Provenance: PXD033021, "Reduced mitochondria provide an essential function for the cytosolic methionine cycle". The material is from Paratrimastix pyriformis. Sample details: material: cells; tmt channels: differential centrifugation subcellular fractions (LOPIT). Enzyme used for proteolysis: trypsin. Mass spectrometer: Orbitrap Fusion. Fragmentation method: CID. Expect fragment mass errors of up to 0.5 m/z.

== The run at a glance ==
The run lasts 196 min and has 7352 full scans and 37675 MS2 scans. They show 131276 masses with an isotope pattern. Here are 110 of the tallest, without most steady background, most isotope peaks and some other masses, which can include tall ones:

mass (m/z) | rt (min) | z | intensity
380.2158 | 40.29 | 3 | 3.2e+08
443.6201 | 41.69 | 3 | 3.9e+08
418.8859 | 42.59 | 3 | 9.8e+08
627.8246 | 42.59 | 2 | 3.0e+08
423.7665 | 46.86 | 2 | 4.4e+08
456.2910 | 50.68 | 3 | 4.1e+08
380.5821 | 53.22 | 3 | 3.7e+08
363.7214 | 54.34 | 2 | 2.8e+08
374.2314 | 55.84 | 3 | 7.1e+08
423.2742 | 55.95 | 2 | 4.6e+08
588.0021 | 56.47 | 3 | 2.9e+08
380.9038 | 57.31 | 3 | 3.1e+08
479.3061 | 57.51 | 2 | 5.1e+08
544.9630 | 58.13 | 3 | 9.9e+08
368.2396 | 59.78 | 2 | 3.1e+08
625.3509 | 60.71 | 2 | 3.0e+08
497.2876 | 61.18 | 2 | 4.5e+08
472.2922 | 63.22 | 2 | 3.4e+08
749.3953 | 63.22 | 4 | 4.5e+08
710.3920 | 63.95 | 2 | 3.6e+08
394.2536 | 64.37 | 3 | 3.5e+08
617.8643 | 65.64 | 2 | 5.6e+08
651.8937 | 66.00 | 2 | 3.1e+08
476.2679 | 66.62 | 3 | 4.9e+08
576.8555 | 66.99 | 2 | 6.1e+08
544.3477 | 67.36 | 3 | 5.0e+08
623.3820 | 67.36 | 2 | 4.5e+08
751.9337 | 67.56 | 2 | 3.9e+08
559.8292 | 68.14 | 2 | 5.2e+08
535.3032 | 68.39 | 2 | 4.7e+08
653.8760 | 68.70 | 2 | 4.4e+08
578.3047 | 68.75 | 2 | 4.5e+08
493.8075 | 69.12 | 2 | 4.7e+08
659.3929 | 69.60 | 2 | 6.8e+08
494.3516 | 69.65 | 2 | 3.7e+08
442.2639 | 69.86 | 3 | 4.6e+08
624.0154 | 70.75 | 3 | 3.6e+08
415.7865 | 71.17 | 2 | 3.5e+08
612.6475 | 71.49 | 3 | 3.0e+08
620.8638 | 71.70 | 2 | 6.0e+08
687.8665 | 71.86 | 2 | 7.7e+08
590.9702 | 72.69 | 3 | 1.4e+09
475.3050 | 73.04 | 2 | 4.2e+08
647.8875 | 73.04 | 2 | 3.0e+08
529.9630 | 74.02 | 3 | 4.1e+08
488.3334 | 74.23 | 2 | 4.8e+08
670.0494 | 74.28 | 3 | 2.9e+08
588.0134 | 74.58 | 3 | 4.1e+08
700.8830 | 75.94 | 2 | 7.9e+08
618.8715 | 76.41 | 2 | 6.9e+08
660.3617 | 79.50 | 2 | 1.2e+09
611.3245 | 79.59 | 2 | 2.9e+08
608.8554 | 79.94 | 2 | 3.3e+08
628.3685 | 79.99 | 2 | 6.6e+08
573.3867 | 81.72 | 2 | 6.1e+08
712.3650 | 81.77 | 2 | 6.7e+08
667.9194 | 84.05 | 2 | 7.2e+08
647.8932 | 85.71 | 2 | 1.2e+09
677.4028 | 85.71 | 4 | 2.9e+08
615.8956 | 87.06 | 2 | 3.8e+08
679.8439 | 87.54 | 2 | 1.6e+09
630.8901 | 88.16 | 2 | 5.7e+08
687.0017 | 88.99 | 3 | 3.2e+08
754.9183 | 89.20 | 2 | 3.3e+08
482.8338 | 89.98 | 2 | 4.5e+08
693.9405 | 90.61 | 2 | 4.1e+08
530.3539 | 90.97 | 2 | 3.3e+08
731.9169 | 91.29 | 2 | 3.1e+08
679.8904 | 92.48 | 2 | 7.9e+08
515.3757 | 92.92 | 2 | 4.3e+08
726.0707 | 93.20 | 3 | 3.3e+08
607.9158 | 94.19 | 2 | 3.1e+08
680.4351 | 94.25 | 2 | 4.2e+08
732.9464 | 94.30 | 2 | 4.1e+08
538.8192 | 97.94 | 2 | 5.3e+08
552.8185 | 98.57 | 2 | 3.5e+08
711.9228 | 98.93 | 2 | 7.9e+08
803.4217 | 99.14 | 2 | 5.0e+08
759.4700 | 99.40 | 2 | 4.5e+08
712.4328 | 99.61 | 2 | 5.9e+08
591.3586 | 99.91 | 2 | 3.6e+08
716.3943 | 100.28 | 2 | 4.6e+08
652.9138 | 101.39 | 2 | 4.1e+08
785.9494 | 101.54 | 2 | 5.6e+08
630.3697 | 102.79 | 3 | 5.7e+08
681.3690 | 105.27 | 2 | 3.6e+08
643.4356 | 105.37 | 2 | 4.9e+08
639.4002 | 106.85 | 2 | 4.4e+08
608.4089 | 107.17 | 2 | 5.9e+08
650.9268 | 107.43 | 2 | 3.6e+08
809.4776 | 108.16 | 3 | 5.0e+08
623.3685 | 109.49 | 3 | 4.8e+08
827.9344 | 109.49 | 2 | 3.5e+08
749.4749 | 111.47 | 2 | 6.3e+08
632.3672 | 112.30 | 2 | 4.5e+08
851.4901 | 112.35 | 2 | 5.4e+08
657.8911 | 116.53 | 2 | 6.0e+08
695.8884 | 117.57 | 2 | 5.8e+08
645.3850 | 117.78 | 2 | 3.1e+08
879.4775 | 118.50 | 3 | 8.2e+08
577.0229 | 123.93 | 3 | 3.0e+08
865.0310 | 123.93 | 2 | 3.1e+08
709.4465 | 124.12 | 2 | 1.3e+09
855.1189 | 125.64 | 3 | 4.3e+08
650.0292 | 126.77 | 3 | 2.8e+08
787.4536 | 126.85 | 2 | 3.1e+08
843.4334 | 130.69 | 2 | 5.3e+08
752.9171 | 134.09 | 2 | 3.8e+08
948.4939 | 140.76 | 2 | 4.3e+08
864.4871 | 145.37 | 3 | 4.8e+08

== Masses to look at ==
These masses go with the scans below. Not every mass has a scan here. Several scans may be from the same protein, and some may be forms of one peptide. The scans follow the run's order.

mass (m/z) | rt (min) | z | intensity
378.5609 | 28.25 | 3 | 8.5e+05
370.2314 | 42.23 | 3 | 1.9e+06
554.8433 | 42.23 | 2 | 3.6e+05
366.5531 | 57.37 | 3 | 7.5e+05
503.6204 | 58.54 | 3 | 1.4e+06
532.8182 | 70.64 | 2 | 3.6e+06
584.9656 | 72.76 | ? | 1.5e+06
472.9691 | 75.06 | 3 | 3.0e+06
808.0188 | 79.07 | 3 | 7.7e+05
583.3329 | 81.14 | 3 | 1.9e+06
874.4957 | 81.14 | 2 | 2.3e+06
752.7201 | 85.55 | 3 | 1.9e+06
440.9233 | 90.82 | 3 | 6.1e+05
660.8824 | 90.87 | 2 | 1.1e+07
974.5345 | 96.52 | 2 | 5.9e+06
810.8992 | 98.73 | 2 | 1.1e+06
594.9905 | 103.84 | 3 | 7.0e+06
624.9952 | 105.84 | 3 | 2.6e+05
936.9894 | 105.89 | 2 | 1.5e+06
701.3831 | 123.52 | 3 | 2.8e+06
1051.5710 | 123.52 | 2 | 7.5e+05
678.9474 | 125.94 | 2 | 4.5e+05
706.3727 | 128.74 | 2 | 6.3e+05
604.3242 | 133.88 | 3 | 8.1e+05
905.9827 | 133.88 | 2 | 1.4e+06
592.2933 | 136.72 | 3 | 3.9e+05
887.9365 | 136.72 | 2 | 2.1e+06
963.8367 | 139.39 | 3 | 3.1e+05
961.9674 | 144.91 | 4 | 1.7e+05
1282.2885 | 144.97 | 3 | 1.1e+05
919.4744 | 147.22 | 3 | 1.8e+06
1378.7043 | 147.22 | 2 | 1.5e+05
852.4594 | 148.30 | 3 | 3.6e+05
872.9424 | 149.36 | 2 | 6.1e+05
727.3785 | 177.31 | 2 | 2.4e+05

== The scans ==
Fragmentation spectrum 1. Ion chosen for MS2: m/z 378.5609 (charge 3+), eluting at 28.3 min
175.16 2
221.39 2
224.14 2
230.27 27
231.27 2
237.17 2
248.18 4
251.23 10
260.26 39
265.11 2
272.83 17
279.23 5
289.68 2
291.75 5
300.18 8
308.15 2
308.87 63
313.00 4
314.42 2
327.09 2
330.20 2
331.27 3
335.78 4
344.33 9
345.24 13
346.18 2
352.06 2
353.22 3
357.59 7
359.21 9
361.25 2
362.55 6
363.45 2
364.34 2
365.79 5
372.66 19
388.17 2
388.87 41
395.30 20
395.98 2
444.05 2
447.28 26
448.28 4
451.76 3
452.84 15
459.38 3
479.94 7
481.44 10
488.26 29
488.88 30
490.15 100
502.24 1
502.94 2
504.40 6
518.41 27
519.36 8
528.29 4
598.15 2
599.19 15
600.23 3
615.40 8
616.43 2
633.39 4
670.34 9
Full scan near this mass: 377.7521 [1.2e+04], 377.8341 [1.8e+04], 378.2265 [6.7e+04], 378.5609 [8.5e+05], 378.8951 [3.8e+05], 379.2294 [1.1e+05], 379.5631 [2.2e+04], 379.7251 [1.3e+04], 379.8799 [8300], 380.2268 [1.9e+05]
Fragment matches: -
Sequences that fit: no confident match

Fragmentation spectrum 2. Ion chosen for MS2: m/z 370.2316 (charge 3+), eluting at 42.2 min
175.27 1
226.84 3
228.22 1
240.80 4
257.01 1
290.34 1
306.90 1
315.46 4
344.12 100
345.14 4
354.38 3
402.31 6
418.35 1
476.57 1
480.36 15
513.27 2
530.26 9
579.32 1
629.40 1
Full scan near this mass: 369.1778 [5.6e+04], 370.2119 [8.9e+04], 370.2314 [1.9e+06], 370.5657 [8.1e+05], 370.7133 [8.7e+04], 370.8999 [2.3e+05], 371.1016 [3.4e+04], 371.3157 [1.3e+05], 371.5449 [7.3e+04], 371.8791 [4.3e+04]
Fragment matches: 402.31 y3, 530.26 y4, 629.40 y5, 480.36 b2, 240.80 b2++, 354.38 b4++, 513.27 y4-NH3
Sequences that fit:
1. [TMT6plex]-IHVQQVR - near certain, 99%
From: E3 ubiquitin-protein ligase CHFR (PAPYR_4937, A0ABQ8UN56)

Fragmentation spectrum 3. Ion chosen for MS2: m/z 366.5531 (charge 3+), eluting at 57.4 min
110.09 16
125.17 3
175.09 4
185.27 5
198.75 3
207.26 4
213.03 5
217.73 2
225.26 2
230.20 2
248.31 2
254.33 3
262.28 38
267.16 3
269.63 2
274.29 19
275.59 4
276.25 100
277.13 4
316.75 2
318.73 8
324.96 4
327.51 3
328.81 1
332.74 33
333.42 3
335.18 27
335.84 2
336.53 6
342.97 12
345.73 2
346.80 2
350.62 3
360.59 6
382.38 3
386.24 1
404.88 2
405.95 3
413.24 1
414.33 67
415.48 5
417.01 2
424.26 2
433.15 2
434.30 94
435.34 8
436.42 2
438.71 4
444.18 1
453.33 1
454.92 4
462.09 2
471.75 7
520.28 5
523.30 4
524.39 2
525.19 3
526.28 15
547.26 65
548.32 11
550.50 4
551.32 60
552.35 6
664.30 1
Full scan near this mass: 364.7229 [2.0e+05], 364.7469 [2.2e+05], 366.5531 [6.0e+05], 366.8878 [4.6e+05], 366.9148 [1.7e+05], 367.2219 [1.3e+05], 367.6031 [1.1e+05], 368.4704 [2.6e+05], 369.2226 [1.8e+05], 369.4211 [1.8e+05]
Fragment matches: 175.09 y1, 335.18 y2, 434.30 y3, 547.26 y4, 274.29 y4++, 342.97 y5++, 414.33 b2, 551.32 b3, 276.25 b3++, 332.74 b4++, 382.38 b5++, 110.09 imm. H, 415.48 b2 isotope, 435.34 y3 isotope, 548.32 y4 isotope, 552.35 b3 isotope
Sequences that fit:
1. [TMT6plex]-LAHLVC[Carbamidomethyl]R - near certain, 99%
From: Ribosomal protein L15 (PAPYR_7334, A0ABQ8UDB3)

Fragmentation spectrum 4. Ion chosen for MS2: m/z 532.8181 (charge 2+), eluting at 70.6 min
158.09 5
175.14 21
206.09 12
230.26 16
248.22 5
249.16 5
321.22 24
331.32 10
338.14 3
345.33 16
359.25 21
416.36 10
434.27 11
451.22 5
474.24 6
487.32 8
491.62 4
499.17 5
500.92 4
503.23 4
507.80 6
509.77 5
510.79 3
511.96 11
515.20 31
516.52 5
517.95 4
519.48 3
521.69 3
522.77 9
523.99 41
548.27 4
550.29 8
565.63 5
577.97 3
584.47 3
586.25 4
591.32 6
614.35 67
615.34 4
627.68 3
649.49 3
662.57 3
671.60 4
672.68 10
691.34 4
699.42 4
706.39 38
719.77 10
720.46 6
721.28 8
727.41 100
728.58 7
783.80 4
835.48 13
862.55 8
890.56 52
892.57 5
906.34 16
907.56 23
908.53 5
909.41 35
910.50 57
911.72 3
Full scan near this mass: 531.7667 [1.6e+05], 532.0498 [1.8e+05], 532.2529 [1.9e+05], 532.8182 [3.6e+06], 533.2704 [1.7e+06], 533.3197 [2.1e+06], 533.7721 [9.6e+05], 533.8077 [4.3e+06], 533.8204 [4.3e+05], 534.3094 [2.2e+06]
Fragment matches: 175.14 y1, 338.14 y2, 451.22 y3, 550.29 y4, 649.49 y5, 706.39 y6, 359.25 b1, 416.36 b2, 515.20 b3, 614.35 b4, 727.41 b5, 890.56 b6, 158.09 y1-NH3, 321.22 y2-NH3, 434.27 y3-NH3, 331.32 a1, 487.32 a3, 699.42 a5, 862.55 a6, 523.99 precursor-H2O++, 615.34 b4 isotope, 728.58 b5 isotope
Sequences that fit:
1. [TMT6plex]-EGVVLYR - near certain, 99%
From: Ribosomal protein L15 (PAPYR_7334, A0ABQ8UDB3)

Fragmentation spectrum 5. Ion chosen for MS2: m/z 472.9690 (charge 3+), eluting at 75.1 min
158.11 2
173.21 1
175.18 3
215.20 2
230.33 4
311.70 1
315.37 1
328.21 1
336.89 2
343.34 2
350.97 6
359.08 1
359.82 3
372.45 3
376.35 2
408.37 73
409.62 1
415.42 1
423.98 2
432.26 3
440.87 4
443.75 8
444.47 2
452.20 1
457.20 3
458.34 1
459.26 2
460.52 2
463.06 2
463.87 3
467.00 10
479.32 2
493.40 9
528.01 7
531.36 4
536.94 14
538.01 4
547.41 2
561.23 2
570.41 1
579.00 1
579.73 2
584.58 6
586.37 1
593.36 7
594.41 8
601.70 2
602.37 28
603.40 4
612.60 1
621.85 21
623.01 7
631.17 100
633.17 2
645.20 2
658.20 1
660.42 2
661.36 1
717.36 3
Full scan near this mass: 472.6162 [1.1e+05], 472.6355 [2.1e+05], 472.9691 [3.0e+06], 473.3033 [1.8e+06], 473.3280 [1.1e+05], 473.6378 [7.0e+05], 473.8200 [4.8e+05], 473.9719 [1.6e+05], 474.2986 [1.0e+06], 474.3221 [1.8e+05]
Fragment matches: 175.18 y1, 432.26 y4, 531.36 y5, 602.37 y6, 717.36 y7, 343.34 b1, 408.37 b3++, 443.75 b4++, 493.40 b5++, 536.94 b6++, 593.36 b7++, 621.85 b8++, 158.11 y1-NH3, 467.00 precursor-H2O+++, 603.40 y6 isotope
Sequences that fit:
1. [TMT6plex]-LK[TMT6plex]DAVSLGR - near certain, 99%
From: DNA-directed RNA polymerases I and III subunit RPAC1 (PAPYR_4274, A0ABQ8UMP2)

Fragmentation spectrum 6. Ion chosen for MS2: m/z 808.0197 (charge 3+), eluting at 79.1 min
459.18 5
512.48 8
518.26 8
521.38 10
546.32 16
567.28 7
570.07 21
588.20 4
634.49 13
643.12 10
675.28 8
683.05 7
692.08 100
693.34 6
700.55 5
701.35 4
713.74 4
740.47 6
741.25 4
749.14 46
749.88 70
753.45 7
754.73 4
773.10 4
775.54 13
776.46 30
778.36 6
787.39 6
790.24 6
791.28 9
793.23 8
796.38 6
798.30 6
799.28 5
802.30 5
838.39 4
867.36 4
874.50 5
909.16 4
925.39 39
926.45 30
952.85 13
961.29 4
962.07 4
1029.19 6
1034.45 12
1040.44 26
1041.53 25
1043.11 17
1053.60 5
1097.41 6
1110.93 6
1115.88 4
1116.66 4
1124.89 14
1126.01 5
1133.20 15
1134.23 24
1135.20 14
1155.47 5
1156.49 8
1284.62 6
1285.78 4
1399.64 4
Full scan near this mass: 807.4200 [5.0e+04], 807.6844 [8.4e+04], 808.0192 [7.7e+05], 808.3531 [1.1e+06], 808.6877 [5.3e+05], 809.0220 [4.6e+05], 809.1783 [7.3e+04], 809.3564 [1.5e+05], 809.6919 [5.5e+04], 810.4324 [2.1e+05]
Fragment matches: 588.20 y4, 675.28 y5, 838.39 y6, 925.39 y7, 1040.44 y8, 1155.47 y9, 1284.62 y10, 643.12 y10++, 1399.64 y11, 700.55 y11++, 778.36 y12++, 1053.60 y16++, 567.28 b3, 753.45 b4, 867.36 b5, 634.49 b8++, 692.08 b9++, 749.14 b10++, 793.23 b11++, 874.50 b12++, 1043.11 b15++, 1124.89 b16++, 952.85 b14-NH3++ or b14-H2O++, 1285.78 y10 isotope
Sequences that fit:
1. [TMT6plex]-SSYWNRDEDDSYSSYYR - near certain, 99%
From: ubiquitinyl hydrolase 1 (PAPYR_5347, A0ABQ8UNC9)

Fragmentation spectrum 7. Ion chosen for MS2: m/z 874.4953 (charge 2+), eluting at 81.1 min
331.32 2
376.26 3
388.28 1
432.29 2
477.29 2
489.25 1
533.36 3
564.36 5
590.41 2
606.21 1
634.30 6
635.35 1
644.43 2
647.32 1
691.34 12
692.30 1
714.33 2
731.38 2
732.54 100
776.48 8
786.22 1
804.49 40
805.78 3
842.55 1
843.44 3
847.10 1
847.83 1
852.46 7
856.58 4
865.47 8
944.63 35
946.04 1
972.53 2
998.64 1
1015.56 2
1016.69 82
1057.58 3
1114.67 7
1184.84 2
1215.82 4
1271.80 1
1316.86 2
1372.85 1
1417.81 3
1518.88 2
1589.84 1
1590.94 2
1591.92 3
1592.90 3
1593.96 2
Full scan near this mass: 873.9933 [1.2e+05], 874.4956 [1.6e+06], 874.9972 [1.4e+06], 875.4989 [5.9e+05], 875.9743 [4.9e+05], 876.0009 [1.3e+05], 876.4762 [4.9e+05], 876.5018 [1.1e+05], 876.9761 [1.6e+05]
Fragment matches: 376.26 y1, 477.29 y2, 564.36 y3, 732.54 y5, 944.63 y7, 1057.58 y8, 1114.67 y9, 1215.82 y10, 1316.86 y11, 1417.81 y12, 533.36 b3, 634.30 b4, 691.34 b5, 804.49 b6, 1016.69 b8, 776.48 a6, 865.47 precursor-H2O++, 692.30 b5 isotope
Sequences that fit:
1. [TMT6plex]-TTTTGLPDPASTK[TMT6plex] - near certain, 99%
From: ubiquitinyl hydrolase 1 (PAPYR_5347, A0ABQ8UNC9)

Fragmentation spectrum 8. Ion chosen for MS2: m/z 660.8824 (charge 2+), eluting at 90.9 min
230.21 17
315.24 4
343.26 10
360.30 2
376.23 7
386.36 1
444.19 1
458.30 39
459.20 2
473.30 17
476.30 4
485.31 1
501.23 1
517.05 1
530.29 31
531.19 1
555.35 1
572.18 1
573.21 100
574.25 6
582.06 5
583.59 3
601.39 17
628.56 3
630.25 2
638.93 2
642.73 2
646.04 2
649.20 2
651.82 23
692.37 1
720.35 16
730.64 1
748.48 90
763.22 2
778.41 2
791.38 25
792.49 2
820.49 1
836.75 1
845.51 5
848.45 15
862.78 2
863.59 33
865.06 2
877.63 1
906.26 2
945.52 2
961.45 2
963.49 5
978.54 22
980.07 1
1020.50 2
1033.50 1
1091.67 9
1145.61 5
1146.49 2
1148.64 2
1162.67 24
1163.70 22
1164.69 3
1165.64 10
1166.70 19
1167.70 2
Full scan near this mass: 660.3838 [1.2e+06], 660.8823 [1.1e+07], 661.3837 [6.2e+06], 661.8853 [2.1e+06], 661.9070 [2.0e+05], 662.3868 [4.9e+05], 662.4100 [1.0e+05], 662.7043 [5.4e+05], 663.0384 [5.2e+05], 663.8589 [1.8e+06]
Fragment matches: 376.23 y1, 473.30 y2, 530.29 y3, 601.39 y4, 748.48 y5, 863.59 y6, 978.54 y7, 343.26 b1, 458.30 b2, 573.21 b3, 720.35 b4, 791.38 b5, 848.45 b6, 845.51 y6-H2O, 315.24 a1, 651.82 precursor-H2O++, 459.20 b2 isotope, 531.19 y3 isotope, 574.25 b3 isotope, 792.49 b5 isotope
Sequences that fit:
1. [TMT6plex]-IDDFAGPK[TMT6plex] - near certain, 99%
From: Fucosyltransferase (PAPYR_7480, A0ABQ8UEJ2)

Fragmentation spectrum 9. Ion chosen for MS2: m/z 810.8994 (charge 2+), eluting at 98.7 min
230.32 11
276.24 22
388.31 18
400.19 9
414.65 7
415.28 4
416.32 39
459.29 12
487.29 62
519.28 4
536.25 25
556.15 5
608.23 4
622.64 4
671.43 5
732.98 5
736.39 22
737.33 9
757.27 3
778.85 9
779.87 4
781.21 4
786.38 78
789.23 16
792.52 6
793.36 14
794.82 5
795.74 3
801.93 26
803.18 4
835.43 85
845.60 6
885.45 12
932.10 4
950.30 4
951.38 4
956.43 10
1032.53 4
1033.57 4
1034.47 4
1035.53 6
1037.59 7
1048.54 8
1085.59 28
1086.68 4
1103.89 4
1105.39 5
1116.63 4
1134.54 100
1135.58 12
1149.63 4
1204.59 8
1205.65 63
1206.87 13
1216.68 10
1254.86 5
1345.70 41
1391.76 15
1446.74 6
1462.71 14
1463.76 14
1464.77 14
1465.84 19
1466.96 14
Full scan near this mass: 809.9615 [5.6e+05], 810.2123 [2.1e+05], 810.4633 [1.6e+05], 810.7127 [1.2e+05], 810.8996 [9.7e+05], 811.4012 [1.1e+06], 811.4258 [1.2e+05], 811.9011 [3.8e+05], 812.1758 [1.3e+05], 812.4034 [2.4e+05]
Fragment matches: 276.24 y2, 536.25 y4, 736.39 y6, 835.43 y7, 1037.59 y9, 1134.54 y10, 1205.65 y11, 416.32 b1, 487.29 b2, 671.43 b4, 786.38 b5, 885.45 b6, 956.43 b7, 1085.59 b8, 1216.68 b9, 1345.70 b10, 1446.74 b11, 1116.63 y10-H2O, 388.31 a1, 459.29 a2, 801.93 precursor-H2O++, 737.33 y6 isotope, 1086.68 b8 isotope, 1135.58 y10 isotope
Sequences that fit:
1. [TMT6plex]-WAPSDVAEMETR - near certain, 99%
From: E3 ubiquitin-protein ligase CHFR (PAPYR_4937, A0ABQ8UN56)

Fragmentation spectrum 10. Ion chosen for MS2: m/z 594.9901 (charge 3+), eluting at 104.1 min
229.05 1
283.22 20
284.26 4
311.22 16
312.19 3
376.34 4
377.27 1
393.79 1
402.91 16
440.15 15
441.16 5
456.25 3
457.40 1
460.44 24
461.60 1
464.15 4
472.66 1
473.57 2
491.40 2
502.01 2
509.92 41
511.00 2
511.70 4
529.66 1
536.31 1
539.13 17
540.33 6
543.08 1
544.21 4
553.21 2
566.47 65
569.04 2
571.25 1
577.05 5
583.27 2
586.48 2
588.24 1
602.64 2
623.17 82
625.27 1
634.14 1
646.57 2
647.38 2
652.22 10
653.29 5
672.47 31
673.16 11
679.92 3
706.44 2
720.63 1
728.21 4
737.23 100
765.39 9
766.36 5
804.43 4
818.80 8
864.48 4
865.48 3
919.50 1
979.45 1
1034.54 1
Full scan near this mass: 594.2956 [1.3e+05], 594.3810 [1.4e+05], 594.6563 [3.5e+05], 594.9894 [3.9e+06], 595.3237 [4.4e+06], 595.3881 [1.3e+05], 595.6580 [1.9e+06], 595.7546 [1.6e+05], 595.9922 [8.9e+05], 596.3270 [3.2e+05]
Fragment matches: 456.25 y4, 804.43 y7, 402.91 y7++, 460.44 y8++, 509.92 y9++, 566.47 y10++, 623.17 y11++, 672.47 y12++, 737.23 y13++, 311.22 b2, 440.15 b3, 539.13 b4, 652.22 b5, 765.39 b6, 864.48 b7, 979.45 b8, 283.22 a2, 441.16 b3 isotope, 457.40 y4 isotope, 540.33 b4 isotope, 766.36 b6 isotope
Sequences that fit:
1. FYEVILVDPNHPAIR - near certain, 99%
From: Ribosomal protein L15 (PAPYR_7334, A0ABQ8UDB3)

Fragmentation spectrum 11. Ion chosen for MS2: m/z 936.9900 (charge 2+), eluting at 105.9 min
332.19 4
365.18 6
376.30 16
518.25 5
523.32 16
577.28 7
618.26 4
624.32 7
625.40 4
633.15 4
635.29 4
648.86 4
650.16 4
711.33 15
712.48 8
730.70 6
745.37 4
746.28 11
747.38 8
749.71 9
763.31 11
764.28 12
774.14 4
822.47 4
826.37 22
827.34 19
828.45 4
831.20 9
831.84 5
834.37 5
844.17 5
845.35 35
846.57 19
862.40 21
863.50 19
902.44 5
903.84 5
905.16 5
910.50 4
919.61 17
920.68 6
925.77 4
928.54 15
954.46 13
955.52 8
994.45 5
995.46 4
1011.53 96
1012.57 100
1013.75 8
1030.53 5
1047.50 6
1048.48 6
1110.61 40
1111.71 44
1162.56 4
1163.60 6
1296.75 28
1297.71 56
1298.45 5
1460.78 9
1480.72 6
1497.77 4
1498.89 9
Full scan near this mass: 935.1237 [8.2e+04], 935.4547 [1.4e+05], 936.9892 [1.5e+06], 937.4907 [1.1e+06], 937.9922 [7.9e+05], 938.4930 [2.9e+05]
Fragment matches: 376.30 y1, 523.32 y2, 624.32 y3, 711.33 y4, 826.37 y5, 954.46 y6, 1011.53 y7, 1110.61 y8, 1296.75 y9, 648.86 y9++, 831.20 y12++, 577.28 b5, 763.31 b6, 862.40 b7, 919.61 b8, 1047.50 b9, 1162.56 b10, 1497.77 b13, 994.45 y7-NH3, 745.37 b6-H2O, 746.28 b6-NH3, 845.35 b7-NH3, 902.44 b8-NH3, 1030.53 b9-NH3, 1480.72 b13-NH3, 834.37 a7, 712.48 y4 isotope, 920.68 b8 isotope, 955.52 y6 isotope, 995.46 y7-NH3 isotope
Sequences that fit:
1. VLNSYWVGQDSTFK[TMT6plex] - near certain, 99%
From: Ribosomal protein L15 (PAPYR_7334, A0ABQ8UDB3)

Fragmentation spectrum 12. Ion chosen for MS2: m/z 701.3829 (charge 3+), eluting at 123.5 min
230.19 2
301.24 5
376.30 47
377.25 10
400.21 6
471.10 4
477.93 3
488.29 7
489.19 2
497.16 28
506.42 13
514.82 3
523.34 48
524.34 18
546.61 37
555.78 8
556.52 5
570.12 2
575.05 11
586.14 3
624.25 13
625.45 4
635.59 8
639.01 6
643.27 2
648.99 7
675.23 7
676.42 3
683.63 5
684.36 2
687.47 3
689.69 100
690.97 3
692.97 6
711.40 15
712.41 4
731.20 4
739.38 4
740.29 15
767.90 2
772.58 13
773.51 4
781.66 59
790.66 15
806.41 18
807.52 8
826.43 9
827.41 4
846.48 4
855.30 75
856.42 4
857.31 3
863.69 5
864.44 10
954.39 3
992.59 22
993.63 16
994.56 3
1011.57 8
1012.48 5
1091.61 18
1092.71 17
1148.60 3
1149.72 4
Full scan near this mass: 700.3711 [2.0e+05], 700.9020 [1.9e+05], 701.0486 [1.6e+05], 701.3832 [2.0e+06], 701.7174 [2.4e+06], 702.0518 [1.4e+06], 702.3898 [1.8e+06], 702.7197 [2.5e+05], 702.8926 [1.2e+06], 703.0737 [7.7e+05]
Compared with scan 11, the neutral mass is about 229.16 Da heavier. The peaks in common include scan 11's y1, y2, y3, y4, y5, y7 and y9++. Moved by the same mass: scan 11's b5 to 806.41, b6 to 992.59, b7 to 1091.61, b8 to 1148.60.
Fragment matches: 376.30 y1, 523.34 y2, 624.25 y3, 711.40 y4, 826.43 y5, 1011.57 y7, 506.42 y7++, 555.78 y8++, 648.99 y9++, 806.41 b5, 992.59 b6, 1091.61 b7, 546.61 b7++, 1148.60 b8, 575.05 b8++, 639.01 b9++, 740.29 b11++, 790.66 b12++, 781.66 b12-H2O++, 855.30 b13-H2O++, 301.24 a1, 497.16 y7-H2O++ or b6++, 377.25 y1 isotope, 524.34 y2 isotope, 712.41 y4 isotope, 807.52 b5 isotope, 827.41 y5 isotope, 993.63 b6 isotope, 1012.48 y7 isotope
Sequences that fit:
1. [TMT6plex]-VLNSYWVGQDSTFK[TMT6plex] - near certain, 99%
From: Ribosomal protein L15 (PAPYR_7334, A0ABQ8UDB3)

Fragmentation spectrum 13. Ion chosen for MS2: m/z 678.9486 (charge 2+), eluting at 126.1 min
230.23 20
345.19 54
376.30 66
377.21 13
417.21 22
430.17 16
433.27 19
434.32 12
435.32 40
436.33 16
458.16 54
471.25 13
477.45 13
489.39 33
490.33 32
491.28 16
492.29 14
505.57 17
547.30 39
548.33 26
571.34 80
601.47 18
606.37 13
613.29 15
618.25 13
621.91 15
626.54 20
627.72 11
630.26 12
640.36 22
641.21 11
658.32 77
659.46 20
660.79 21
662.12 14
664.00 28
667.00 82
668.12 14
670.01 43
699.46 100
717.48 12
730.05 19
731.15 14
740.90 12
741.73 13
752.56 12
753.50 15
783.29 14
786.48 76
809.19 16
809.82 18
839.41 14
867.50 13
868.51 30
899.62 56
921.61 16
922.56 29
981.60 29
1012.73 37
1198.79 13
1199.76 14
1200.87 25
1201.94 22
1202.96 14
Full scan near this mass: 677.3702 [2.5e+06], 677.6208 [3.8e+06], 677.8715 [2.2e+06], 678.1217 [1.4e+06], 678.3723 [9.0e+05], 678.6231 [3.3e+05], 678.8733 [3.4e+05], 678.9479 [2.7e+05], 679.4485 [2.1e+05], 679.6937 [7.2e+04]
Fragment matches: 376.30 y1, 489.39 y2, 699.46 y4, 786.48 y5, 899.62 y6, 1012.73 y7, 345.19 b1, 458.16 b2, 571.34 b3, 658.32 b4, 868.51 b6, 981.60 b7, 471.25 y2-H2O, 640.36 b4-H2O, 430.17 a2, 670.01 precursor-H2O++, 377.21 y1 isotope, 641.21 b4-H2O isotope, 659.46 b4 isotope
Sequences that fit:
1. [TMT6plex]-DILSPLLK[TMT6plex] - near certain, 99%
From: ubiquitinyl hydrolase 1 (PAPYR_5347, A0ABQ8UNC9)

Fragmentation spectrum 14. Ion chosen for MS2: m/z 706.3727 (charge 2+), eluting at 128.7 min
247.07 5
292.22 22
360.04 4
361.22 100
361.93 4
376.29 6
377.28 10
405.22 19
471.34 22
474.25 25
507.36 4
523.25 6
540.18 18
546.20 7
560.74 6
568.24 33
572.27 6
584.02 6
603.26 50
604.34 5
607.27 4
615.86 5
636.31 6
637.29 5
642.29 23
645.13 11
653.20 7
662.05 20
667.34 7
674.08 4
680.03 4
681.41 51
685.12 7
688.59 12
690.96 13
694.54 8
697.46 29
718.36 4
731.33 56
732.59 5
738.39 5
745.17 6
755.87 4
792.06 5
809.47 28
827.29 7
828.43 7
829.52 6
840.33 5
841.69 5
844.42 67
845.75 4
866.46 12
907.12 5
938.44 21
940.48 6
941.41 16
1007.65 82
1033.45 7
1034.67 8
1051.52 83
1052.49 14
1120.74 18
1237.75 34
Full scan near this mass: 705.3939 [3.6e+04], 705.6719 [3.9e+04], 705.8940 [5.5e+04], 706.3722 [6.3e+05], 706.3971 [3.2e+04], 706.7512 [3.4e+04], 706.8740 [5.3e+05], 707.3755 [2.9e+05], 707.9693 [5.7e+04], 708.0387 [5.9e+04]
Fragment matches: 361.22 y2, 474.25 y3, 603.26 y4, 731.33 y5, 844.42 y6, 1007.65 y7, 1120.74 y8, 642.29 y9++, 292.22 b3, 405.22 b4, 568.24 b5, 681.41 b6, 809.47 b7, 938.44 b8, 1051.52 b9, 1237.75 b10, 1033.45 b9-H2O, 377.28 a4, 697.46 precursor-H2O++, 604.34 y4 isotope, 1052.49 b9 isotope
Sequences that fit:
1. GAYLYLQELWR - near certain, 99%
From: Ribosomal protein L15 (PAPYR_7334, A0ABQ8UDB3)

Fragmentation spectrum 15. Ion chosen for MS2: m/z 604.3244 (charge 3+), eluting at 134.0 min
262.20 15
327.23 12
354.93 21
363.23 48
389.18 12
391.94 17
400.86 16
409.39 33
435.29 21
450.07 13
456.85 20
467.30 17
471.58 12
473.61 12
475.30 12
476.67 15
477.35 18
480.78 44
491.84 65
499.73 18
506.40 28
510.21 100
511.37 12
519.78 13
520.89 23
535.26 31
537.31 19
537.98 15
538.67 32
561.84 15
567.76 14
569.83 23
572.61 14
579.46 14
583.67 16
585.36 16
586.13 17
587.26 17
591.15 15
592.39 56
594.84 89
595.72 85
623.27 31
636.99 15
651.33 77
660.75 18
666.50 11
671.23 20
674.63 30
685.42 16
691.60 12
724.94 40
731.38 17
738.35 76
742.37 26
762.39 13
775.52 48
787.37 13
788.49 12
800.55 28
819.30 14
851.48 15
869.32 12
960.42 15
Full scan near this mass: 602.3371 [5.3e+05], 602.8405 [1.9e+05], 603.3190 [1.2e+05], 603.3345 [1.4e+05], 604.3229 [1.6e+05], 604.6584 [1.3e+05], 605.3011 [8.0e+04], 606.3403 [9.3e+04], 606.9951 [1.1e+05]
Fragment matches: 262.20 y2, 363.23 y3, 510.21 y4, 623.27 y5, 738.35 y6, 851.48 y7, 506.40 y8++, 671.23 b4, 800.55 b5, 960.42 b6, 480.78 b6++, 537.31 b7++, 594.84 b8++, 651.33 b9++, 724.94 b10++, 775.52 b11++, 511.37 y4 isotope
Sequences that fit:
1. [TMT6plex]-VQLTEC[Carbamidomethyl]LDLFTSR - near certain, 99%
From: ubiquitinyl hydrolase 1 (PAPYR_5347, A0ABQ8UNC9)

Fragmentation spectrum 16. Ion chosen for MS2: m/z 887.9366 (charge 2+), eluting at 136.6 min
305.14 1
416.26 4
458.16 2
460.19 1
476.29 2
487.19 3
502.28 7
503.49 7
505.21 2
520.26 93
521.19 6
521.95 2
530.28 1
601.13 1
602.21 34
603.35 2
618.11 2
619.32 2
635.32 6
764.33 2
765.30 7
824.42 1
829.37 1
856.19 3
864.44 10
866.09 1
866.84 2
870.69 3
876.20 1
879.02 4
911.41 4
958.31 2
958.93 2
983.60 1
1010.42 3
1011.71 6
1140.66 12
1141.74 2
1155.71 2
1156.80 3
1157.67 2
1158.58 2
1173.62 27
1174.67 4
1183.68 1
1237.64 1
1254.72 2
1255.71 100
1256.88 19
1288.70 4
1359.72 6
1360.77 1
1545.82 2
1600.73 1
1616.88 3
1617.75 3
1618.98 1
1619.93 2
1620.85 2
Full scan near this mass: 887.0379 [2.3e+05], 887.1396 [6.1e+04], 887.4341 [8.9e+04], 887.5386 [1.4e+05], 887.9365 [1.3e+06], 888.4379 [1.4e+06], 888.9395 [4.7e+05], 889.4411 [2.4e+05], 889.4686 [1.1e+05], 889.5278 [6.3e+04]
Fragment matches: 520.26 y4, 635.32 y5, 911.41 y7, 1010.42 y8, 1173.62 y9, 1288.70 y10, 1359.72 y11, 416.26 b1, 487.19 b2, 602.21 b3, 765.30 b4, 864.44 b5, 1011.71 b6, 1140.66 b7, 1255.71 b8, 502.28 y4-H2O, 1155.71 y9-H2O, 879.02 precursor-H2O++, 521.19 y4 isotope, 603.35 b3 isotope, 1141.74 b7 isotope, 1174.67 y9 isotope, 1256.88 b8 isotope, 1360.77 y11 isotope
Sequences that fit:
1. [TMT6plex]-WADYVFEDPTFR - near certain, 99%
From: Fucosyltransferase (PAPYR_7480, A0ABQ8UEJ2)

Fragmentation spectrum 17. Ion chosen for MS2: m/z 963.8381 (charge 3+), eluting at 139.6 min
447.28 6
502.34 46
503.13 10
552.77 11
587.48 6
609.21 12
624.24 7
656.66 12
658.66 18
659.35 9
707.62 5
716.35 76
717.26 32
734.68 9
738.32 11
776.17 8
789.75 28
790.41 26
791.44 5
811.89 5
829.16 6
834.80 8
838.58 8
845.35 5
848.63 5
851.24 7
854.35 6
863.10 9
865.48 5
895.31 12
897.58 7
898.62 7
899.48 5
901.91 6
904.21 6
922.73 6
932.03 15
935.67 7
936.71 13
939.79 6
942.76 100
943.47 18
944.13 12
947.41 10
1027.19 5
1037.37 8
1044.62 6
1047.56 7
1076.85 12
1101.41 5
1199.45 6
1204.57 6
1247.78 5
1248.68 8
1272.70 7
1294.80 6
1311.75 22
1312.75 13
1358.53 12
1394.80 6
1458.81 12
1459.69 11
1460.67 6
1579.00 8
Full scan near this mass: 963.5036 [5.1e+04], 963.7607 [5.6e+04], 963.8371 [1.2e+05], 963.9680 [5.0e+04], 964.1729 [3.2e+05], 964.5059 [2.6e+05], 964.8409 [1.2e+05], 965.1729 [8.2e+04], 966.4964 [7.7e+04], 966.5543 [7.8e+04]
Fragment matches: 738.32 y6, 1101.41 y9, 1311.75 y11, 656.66 y11++, 1458.81 y12, 944.13 y16++, 502.34 b5++, 552.77 b6++, 659.35 b8++, 716.35 b9++, 1579.00 b10, 790.41 b10++, 838.58 b11++, 895.31 b12++, 1076.85 b15++, 1358.53 b20++, 936.71 b13-H2O++, 1312.75 y11 isotope, 1459.69 y12 isotope
Sequences that fit:
1. [TMT6plex]-SDK[TMT6plex]VDTLVDFPLTM[Oxidation]DLSAYER - near certain, 99%
From: ubiquitinyl hydrolase 1 (PAPYR_5347, A0ABQ8UNC9)

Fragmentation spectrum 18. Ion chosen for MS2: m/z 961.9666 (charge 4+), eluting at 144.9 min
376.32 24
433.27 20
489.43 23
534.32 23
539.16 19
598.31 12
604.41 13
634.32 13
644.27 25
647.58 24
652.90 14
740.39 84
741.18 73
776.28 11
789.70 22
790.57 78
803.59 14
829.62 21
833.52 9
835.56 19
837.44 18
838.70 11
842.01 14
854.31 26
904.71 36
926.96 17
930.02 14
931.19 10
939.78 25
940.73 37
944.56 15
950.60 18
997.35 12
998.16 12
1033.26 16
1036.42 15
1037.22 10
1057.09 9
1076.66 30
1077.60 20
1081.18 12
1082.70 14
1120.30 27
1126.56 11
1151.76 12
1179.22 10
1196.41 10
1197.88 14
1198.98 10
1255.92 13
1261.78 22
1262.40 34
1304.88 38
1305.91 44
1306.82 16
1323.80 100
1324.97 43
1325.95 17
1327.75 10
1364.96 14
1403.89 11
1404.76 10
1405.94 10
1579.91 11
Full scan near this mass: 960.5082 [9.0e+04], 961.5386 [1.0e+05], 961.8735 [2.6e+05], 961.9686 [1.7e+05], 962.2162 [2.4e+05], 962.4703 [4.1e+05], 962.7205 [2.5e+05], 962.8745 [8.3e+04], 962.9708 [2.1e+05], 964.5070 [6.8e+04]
Fragment matches: 376.32 y1, 433.27 y2, 534.32 y3, 837.44 y6, 950.60 y7, 997.35 y17++, 1033.26 y18++, 1076.66 y19++, 1120.30 y20++, 1261.78 y23++, 634.32 b3, 1082.70 b7, 1323.80 b9, 835.56 b5-NH3, 1324.97 b9 isotope
Sequences that fit:
1. [TMT6plex]-QYIFADDLQPGESSADPGAIDC[Carbamidomethyl]SDLIDSTTGK[TMT6plex] - very likely, 90%
From: ubiquitinyl hydrolase 1 (PAPYR_5347, A0ABQ8UNC9)

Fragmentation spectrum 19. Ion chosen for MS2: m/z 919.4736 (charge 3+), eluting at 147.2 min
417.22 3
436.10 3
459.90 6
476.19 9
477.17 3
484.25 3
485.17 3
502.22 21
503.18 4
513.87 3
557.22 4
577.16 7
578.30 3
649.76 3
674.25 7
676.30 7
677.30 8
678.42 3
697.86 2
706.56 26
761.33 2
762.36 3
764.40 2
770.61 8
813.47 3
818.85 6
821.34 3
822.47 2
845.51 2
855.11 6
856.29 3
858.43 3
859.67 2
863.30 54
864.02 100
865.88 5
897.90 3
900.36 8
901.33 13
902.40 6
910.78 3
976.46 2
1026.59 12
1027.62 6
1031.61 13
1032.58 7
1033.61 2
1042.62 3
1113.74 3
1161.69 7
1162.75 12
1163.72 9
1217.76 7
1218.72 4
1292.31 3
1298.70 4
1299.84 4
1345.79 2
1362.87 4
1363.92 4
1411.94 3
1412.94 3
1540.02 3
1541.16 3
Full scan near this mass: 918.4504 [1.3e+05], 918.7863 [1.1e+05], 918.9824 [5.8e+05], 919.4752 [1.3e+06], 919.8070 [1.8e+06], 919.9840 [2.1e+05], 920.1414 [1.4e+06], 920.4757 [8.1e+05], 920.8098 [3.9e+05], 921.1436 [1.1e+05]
Fragment matches: 502.22 y4, 674.25 y6, 821.34 y7, 1031.61 y9, 1345.79 y11, 865.88 y15++, 476.19 b2, 677.30 b4, 764.40 b5, 1026.59 b7, 1298.70 b10, 706.56 b11++, 770.61 b12++, 484.25 y4-H2O, 485.17 y4-NH3, 900.36 y8-H2O, 901.33 y8-NH3, 845.51 b6-H2O, 863.30 b13++ or b6, 477.17 b2 isotope, 503.18 y4 isotope, 678.42 b4 isotope, 902.40 y8-NH3 isotope, 1027.62 b7 isotope, 1032.58 y9 isotope, 1299.84 b10 isotope
Sequences that fit:
1. [TMT6plex]-FVNSSVYSGQLQWIPFGDQQAR - near certain, 99%
From: DNA-directed RNA polymerases I and III subunit RPAC1 (PAPYR_4274, A0ABQ8UMP2)

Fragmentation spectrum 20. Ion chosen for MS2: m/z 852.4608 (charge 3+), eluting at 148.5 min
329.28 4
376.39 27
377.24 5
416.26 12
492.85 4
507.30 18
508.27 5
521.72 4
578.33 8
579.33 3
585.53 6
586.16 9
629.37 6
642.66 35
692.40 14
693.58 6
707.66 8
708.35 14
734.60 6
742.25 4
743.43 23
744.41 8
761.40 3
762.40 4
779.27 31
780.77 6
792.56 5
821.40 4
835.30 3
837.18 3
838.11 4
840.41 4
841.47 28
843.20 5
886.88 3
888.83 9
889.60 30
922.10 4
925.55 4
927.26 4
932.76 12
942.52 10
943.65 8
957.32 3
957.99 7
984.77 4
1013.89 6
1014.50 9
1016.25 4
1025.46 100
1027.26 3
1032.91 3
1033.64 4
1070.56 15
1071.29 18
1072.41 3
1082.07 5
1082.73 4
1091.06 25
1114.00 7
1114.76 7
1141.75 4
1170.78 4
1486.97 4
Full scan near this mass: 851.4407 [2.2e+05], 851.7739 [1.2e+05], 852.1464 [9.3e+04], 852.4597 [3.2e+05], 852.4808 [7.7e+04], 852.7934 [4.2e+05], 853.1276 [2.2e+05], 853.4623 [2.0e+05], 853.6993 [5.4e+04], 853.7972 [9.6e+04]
Fragment matches: -
Sequences that fit: none found

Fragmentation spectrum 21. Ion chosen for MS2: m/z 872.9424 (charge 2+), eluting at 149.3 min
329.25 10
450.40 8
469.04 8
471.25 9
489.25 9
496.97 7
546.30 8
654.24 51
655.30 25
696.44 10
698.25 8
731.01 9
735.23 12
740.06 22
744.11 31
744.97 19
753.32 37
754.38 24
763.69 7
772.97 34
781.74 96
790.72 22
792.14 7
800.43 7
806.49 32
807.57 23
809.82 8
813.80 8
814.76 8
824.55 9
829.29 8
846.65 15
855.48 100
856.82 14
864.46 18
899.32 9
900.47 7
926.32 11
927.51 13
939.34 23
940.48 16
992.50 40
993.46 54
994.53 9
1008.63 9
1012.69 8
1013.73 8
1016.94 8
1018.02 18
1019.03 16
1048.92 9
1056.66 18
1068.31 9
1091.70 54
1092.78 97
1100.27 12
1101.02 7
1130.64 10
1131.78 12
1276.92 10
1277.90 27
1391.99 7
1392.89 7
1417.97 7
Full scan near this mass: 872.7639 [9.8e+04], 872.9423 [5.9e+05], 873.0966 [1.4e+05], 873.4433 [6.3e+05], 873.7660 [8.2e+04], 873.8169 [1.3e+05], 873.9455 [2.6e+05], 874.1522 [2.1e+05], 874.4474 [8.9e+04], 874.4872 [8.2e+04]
Compared with scan 12, this peptide measures about 357.26 Da lighter. Shared peaks include scan 12's b5, b6 and b7. Moved by the same mass: scan 12's y5 to 469.04 (y4 here), y7 to 654.24 (y6 here).
Fragment matches: 469.04 y4, 654.24 y6, 753.32 y7, 939.34 y8, 329.25 b1, 806.49 b5, 992.50 b6, 1091.70 b7, 1130.64 b8-H2O, 655.30 y6 isotope, 940.48 y8 isotope
Sequences that fit:
1. [TMT6plex]-VLNSYWVGQDSTF - near certain, 99%
From: Ribosomal protein L15 (PAPYR_7334, A0ABQ8UDB3)

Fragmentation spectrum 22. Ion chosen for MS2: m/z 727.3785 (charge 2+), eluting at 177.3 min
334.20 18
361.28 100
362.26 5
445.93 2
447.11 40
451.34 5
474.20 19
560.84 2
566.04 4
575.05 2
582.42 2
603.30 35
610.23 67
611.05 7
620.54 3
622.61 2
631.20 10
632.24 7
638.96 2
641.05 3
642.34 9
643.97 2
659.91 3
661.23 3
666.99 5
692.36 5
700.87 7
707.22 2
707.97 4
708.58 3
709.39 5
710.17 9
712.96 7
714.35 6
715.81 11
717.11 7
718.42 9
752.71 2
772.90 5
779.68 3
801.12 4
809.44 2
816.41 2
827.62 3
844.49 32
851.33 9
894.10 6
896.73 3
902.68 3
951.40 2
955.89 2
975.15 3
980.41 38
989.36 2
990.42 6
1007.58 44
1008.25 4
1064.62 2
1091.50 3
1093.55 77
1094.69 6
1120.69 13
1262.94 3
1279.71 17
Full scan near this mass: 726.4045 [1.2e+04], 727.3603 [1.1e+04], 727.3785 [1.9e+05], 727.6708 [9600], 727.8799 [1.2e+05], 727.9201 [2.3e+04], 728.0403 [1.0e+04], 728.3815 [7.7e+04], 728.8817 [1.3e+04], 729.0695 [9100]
Relative to scan 14, this peptide measures about 42.01 Da heavier. The peaks in common include that scan's y2, y3, y4, y6, y7, y8 and y9++. Shifted by that mass: scan 14's b3 to 334.20, b4 to 447.11, b5 to 610.23, b7 to 851.33, b8 to 980.41.
Fragment matches: 361.28 y2, 474.20 y3, 603.30 y4, 844.49 y6, 1007.58 y7, 1120.69 y8, 560.84 y8++, 642.34 y9++, 334.20 b3, 447.11 b4, 610.23 b5, 851.33 b7, 980.41 b8, 1093.55 b9, 1279.71 b10, 714.35 y5-NH3, 990.42 y7-NH3, 718.42 precursor-H2O++, 362.26 y2 isotope, 611.05 b5 isotope, 1094.69 b9 isotope
Sequences that fit:
1. [Acetyl]-GAYLYLQELWR - near certain, 99%
From: Ribosomal protein L15 (PAPYR_7334, A0ABQ8UDB3)

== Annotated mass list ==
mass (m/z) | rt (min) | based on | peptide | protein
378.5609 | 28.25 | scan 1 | unknown | -
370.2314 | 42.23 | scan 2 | [TMT6plex]-IHVQQVR | E3 ubiquitin-protein ligase CHFR (A0ABQ8UN56)
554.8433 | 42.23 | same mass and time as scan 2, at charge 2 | [TMT6plex]-IHVQQVR | E3 ubiquitin-protein ligase CHFR (A0ABQ8UN56)
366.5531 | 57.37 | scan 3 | [TMT6plex]-LAHLVC[Carbamidomethyl]R | Ribosomal protein L15 (A0ABQ8UDB3)
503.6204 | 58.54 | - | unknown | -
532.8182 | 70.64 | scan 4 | [TMT6plex]-EGVVLYR | Ribosomal protein L15 (A0ABQ8UDB3)
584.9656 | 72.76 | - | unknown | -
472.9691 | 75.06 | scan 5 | [TMT6plex]-LK[TMT6plex]DAVSLGR | DNA-directed RNA polymerases I and III subunit RPAC1 (A0ABQ8UMP2)
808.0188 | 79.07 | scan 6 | [TMT6plex]-SSYWNRDEDDSYSSYYR | ubiquitinyl hydrolase 1 (A0ABQ8UNC9)
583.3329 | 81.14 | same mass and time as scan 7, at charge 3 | [TMT6plex]-TTTTGLPDPASTK[TMT6plex] | ubiquitinyl hydrolase 1 (A0ABQ8UNC9)
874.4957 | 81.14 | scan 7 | [TMT6plex]-TTTTGLPDPASTK[TMT6plex] | ubiquitinyl hydrolase 1 (A0ABQ8UNC9)
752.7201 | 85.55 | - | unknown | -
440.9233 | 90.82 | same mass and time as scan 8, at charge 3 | [TMT6plex]-IDDFAGPK[TMT6plex] | Fucosyltransferase (A0ABQ8UEJ2)
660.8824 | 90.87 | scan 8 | [TMT6plex]-IDDFAGPK[TMT6plex] | Fucosyltransferase (A0ABQ8UEJ2)
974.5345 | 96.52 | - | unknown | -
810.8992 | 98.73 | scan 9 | [TMT6plex]-WAPSDVAEMETR | E3 ubiquitin-protein ligase CHFR (A0ABQ8UN56)
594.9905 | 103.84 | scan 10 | FYEVILVDPNHPAIR | Ribosomal protein L15 (A0ABQ8UDB3)
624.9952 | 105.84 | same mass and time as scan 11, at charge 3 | VLNSYWVGQDSTFK[TMT6plex] | Ribosomal protein L15 (A0ABQ8UDB3)
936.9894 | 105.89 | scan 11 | VLNSYWVGQDSTFK[TMT6plex] | Ribosomal protein L15 (A0ABQ8UDB3)
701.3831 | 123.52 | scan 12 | [TMT6plex]-VLNSYWVGQDSTFK[TMT6plex] | Ribosomal protein L15 (A0ABQ8UDB3)
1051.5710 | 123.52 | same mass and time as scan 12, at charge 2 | [TMT6plex]-VLNSYWVGQDSTFK[TMT6plex] | Ribosomal protein L15 (A0ABQ8UDB3)
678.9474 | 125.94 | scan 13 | [TMT6plex]-DILSPLLK[TMT6plex] | ubiquitinyl hydrolase 1 (A0ABQ8UNC9)
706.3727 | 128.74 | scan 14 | GAYLYLQELWR | Ribosomal protein L15 (A0ABQ8UDB3)
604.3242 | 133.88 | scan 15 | [TMT6plex]-VQLTEC[Carbamidomethyl]LDLFTSR | ubiquitinyl hydrolase 1 (A0ABQ8UNC9)
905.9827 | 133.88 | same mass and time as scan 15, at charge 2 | [TMT6plex]-VQLTEC[Carbamidomethyl]LDLFTSR | ubiquitinyl hydrolase 1 (A0ABQ8UNC9)
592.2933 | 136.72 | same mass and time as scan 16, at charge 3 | [TMT6plex]-WADYVFEDPTFR | Fucosyltransferase (A0ABQ8UEJ2)
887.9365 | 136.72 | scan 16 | [TMT6plex]-WADYVFEDPTFR | Fucosyltransferase (A0ABQ8UEJ2)
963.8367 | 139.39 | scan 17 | [TMT6plex]-SDK[TMT6plex]VDTLVDFPLTM[Oxidation]DLSAYER | ubiquitinyl hydrolase 1 (A0ABQ8UNC9)
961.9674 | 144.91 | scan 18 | [TMT6plex]-QYIFADDLQPGESSADPGAIDC[Carbamidomethyl]SDLIDSTTGK[TMT6plex] | ubiquitinyl hydrolase 1 (A0ABQ8UNC9)
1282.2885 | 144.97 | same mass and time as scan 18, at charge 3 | [TMT6plex]-QYIFADDLQPGESSADPGAIDC[Carbamidomethyl]SDLIDSTTGK[TMT6plex] | ubiquitinyl hydrolase 1 (A0ABQ8UNC9)
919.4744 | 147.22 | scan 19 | [TMT6plex]-FVNSSVYSGQLQWIPFGDQQAR | DNA-directed RNA polymerases I and III subunit RPAC1 (A0ABQ8UMP2)
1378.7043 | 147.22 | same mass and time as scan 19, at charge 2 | [TMT6plex]-FVNSSVYSGQLQWIPFGDQQAR | DNA-directed RNA polymerases I and III subunit RPAC1 (A0ABQ8UMP2)
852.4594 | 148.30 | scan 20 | unknown | -
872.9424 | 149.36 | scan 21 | [TMT6plex]-VLNSYWVGQDSTF | Ribosomal protein L15 (A0ABQ8UDB3)
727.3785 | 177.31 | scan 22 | [Acetyl]-GAYLYLQELWR | Ribosomal protein L15 (A0ABQ8UDB3)

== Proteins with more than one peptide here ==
- Scans 2 and 9: 2 peptides of E3 ubiquitin-protein ligase CHFR (PAPYR_4937, A0ABQ8UN56). These scans cover residues 245-251 and 272-283 of its 549 residues.
- Scans 3, 4, 10, 11, 12, 14, 21 and 22: 6 peptides of Ribosomal protein L15 (PAPYR_7334, A0ABQ8UDB3). These scans cover residues 2-12, 57-63, 74-80 and 113-141 of its 202 residues.
- Scans 5 and 19: 2 peptides of DNA-directed RNA polymerases I and III subunit RPAC1 (PAPYR_4274, A0ABQ8UMP2). These scans cover residues 165-186 and 302-310 of its 352 residues.
- Scans 6, 7, 13, 15, 17 and 18: 6 peptides of ubiquitinyl hydrolase 1 (PAPYR_5347, A0ABQ8UNC9). These scans cover residues 22-29, 51-82, 139-151, 326-342, 816-828 and 876-896 of its 1055 residues.
- Scans 8 and 16: 2 peptides of Fucosyltransferase (PAPYR_7480, A0ABQ8UEJ2). These scans cover residues 359-370 and 486-493 of its 532 residues.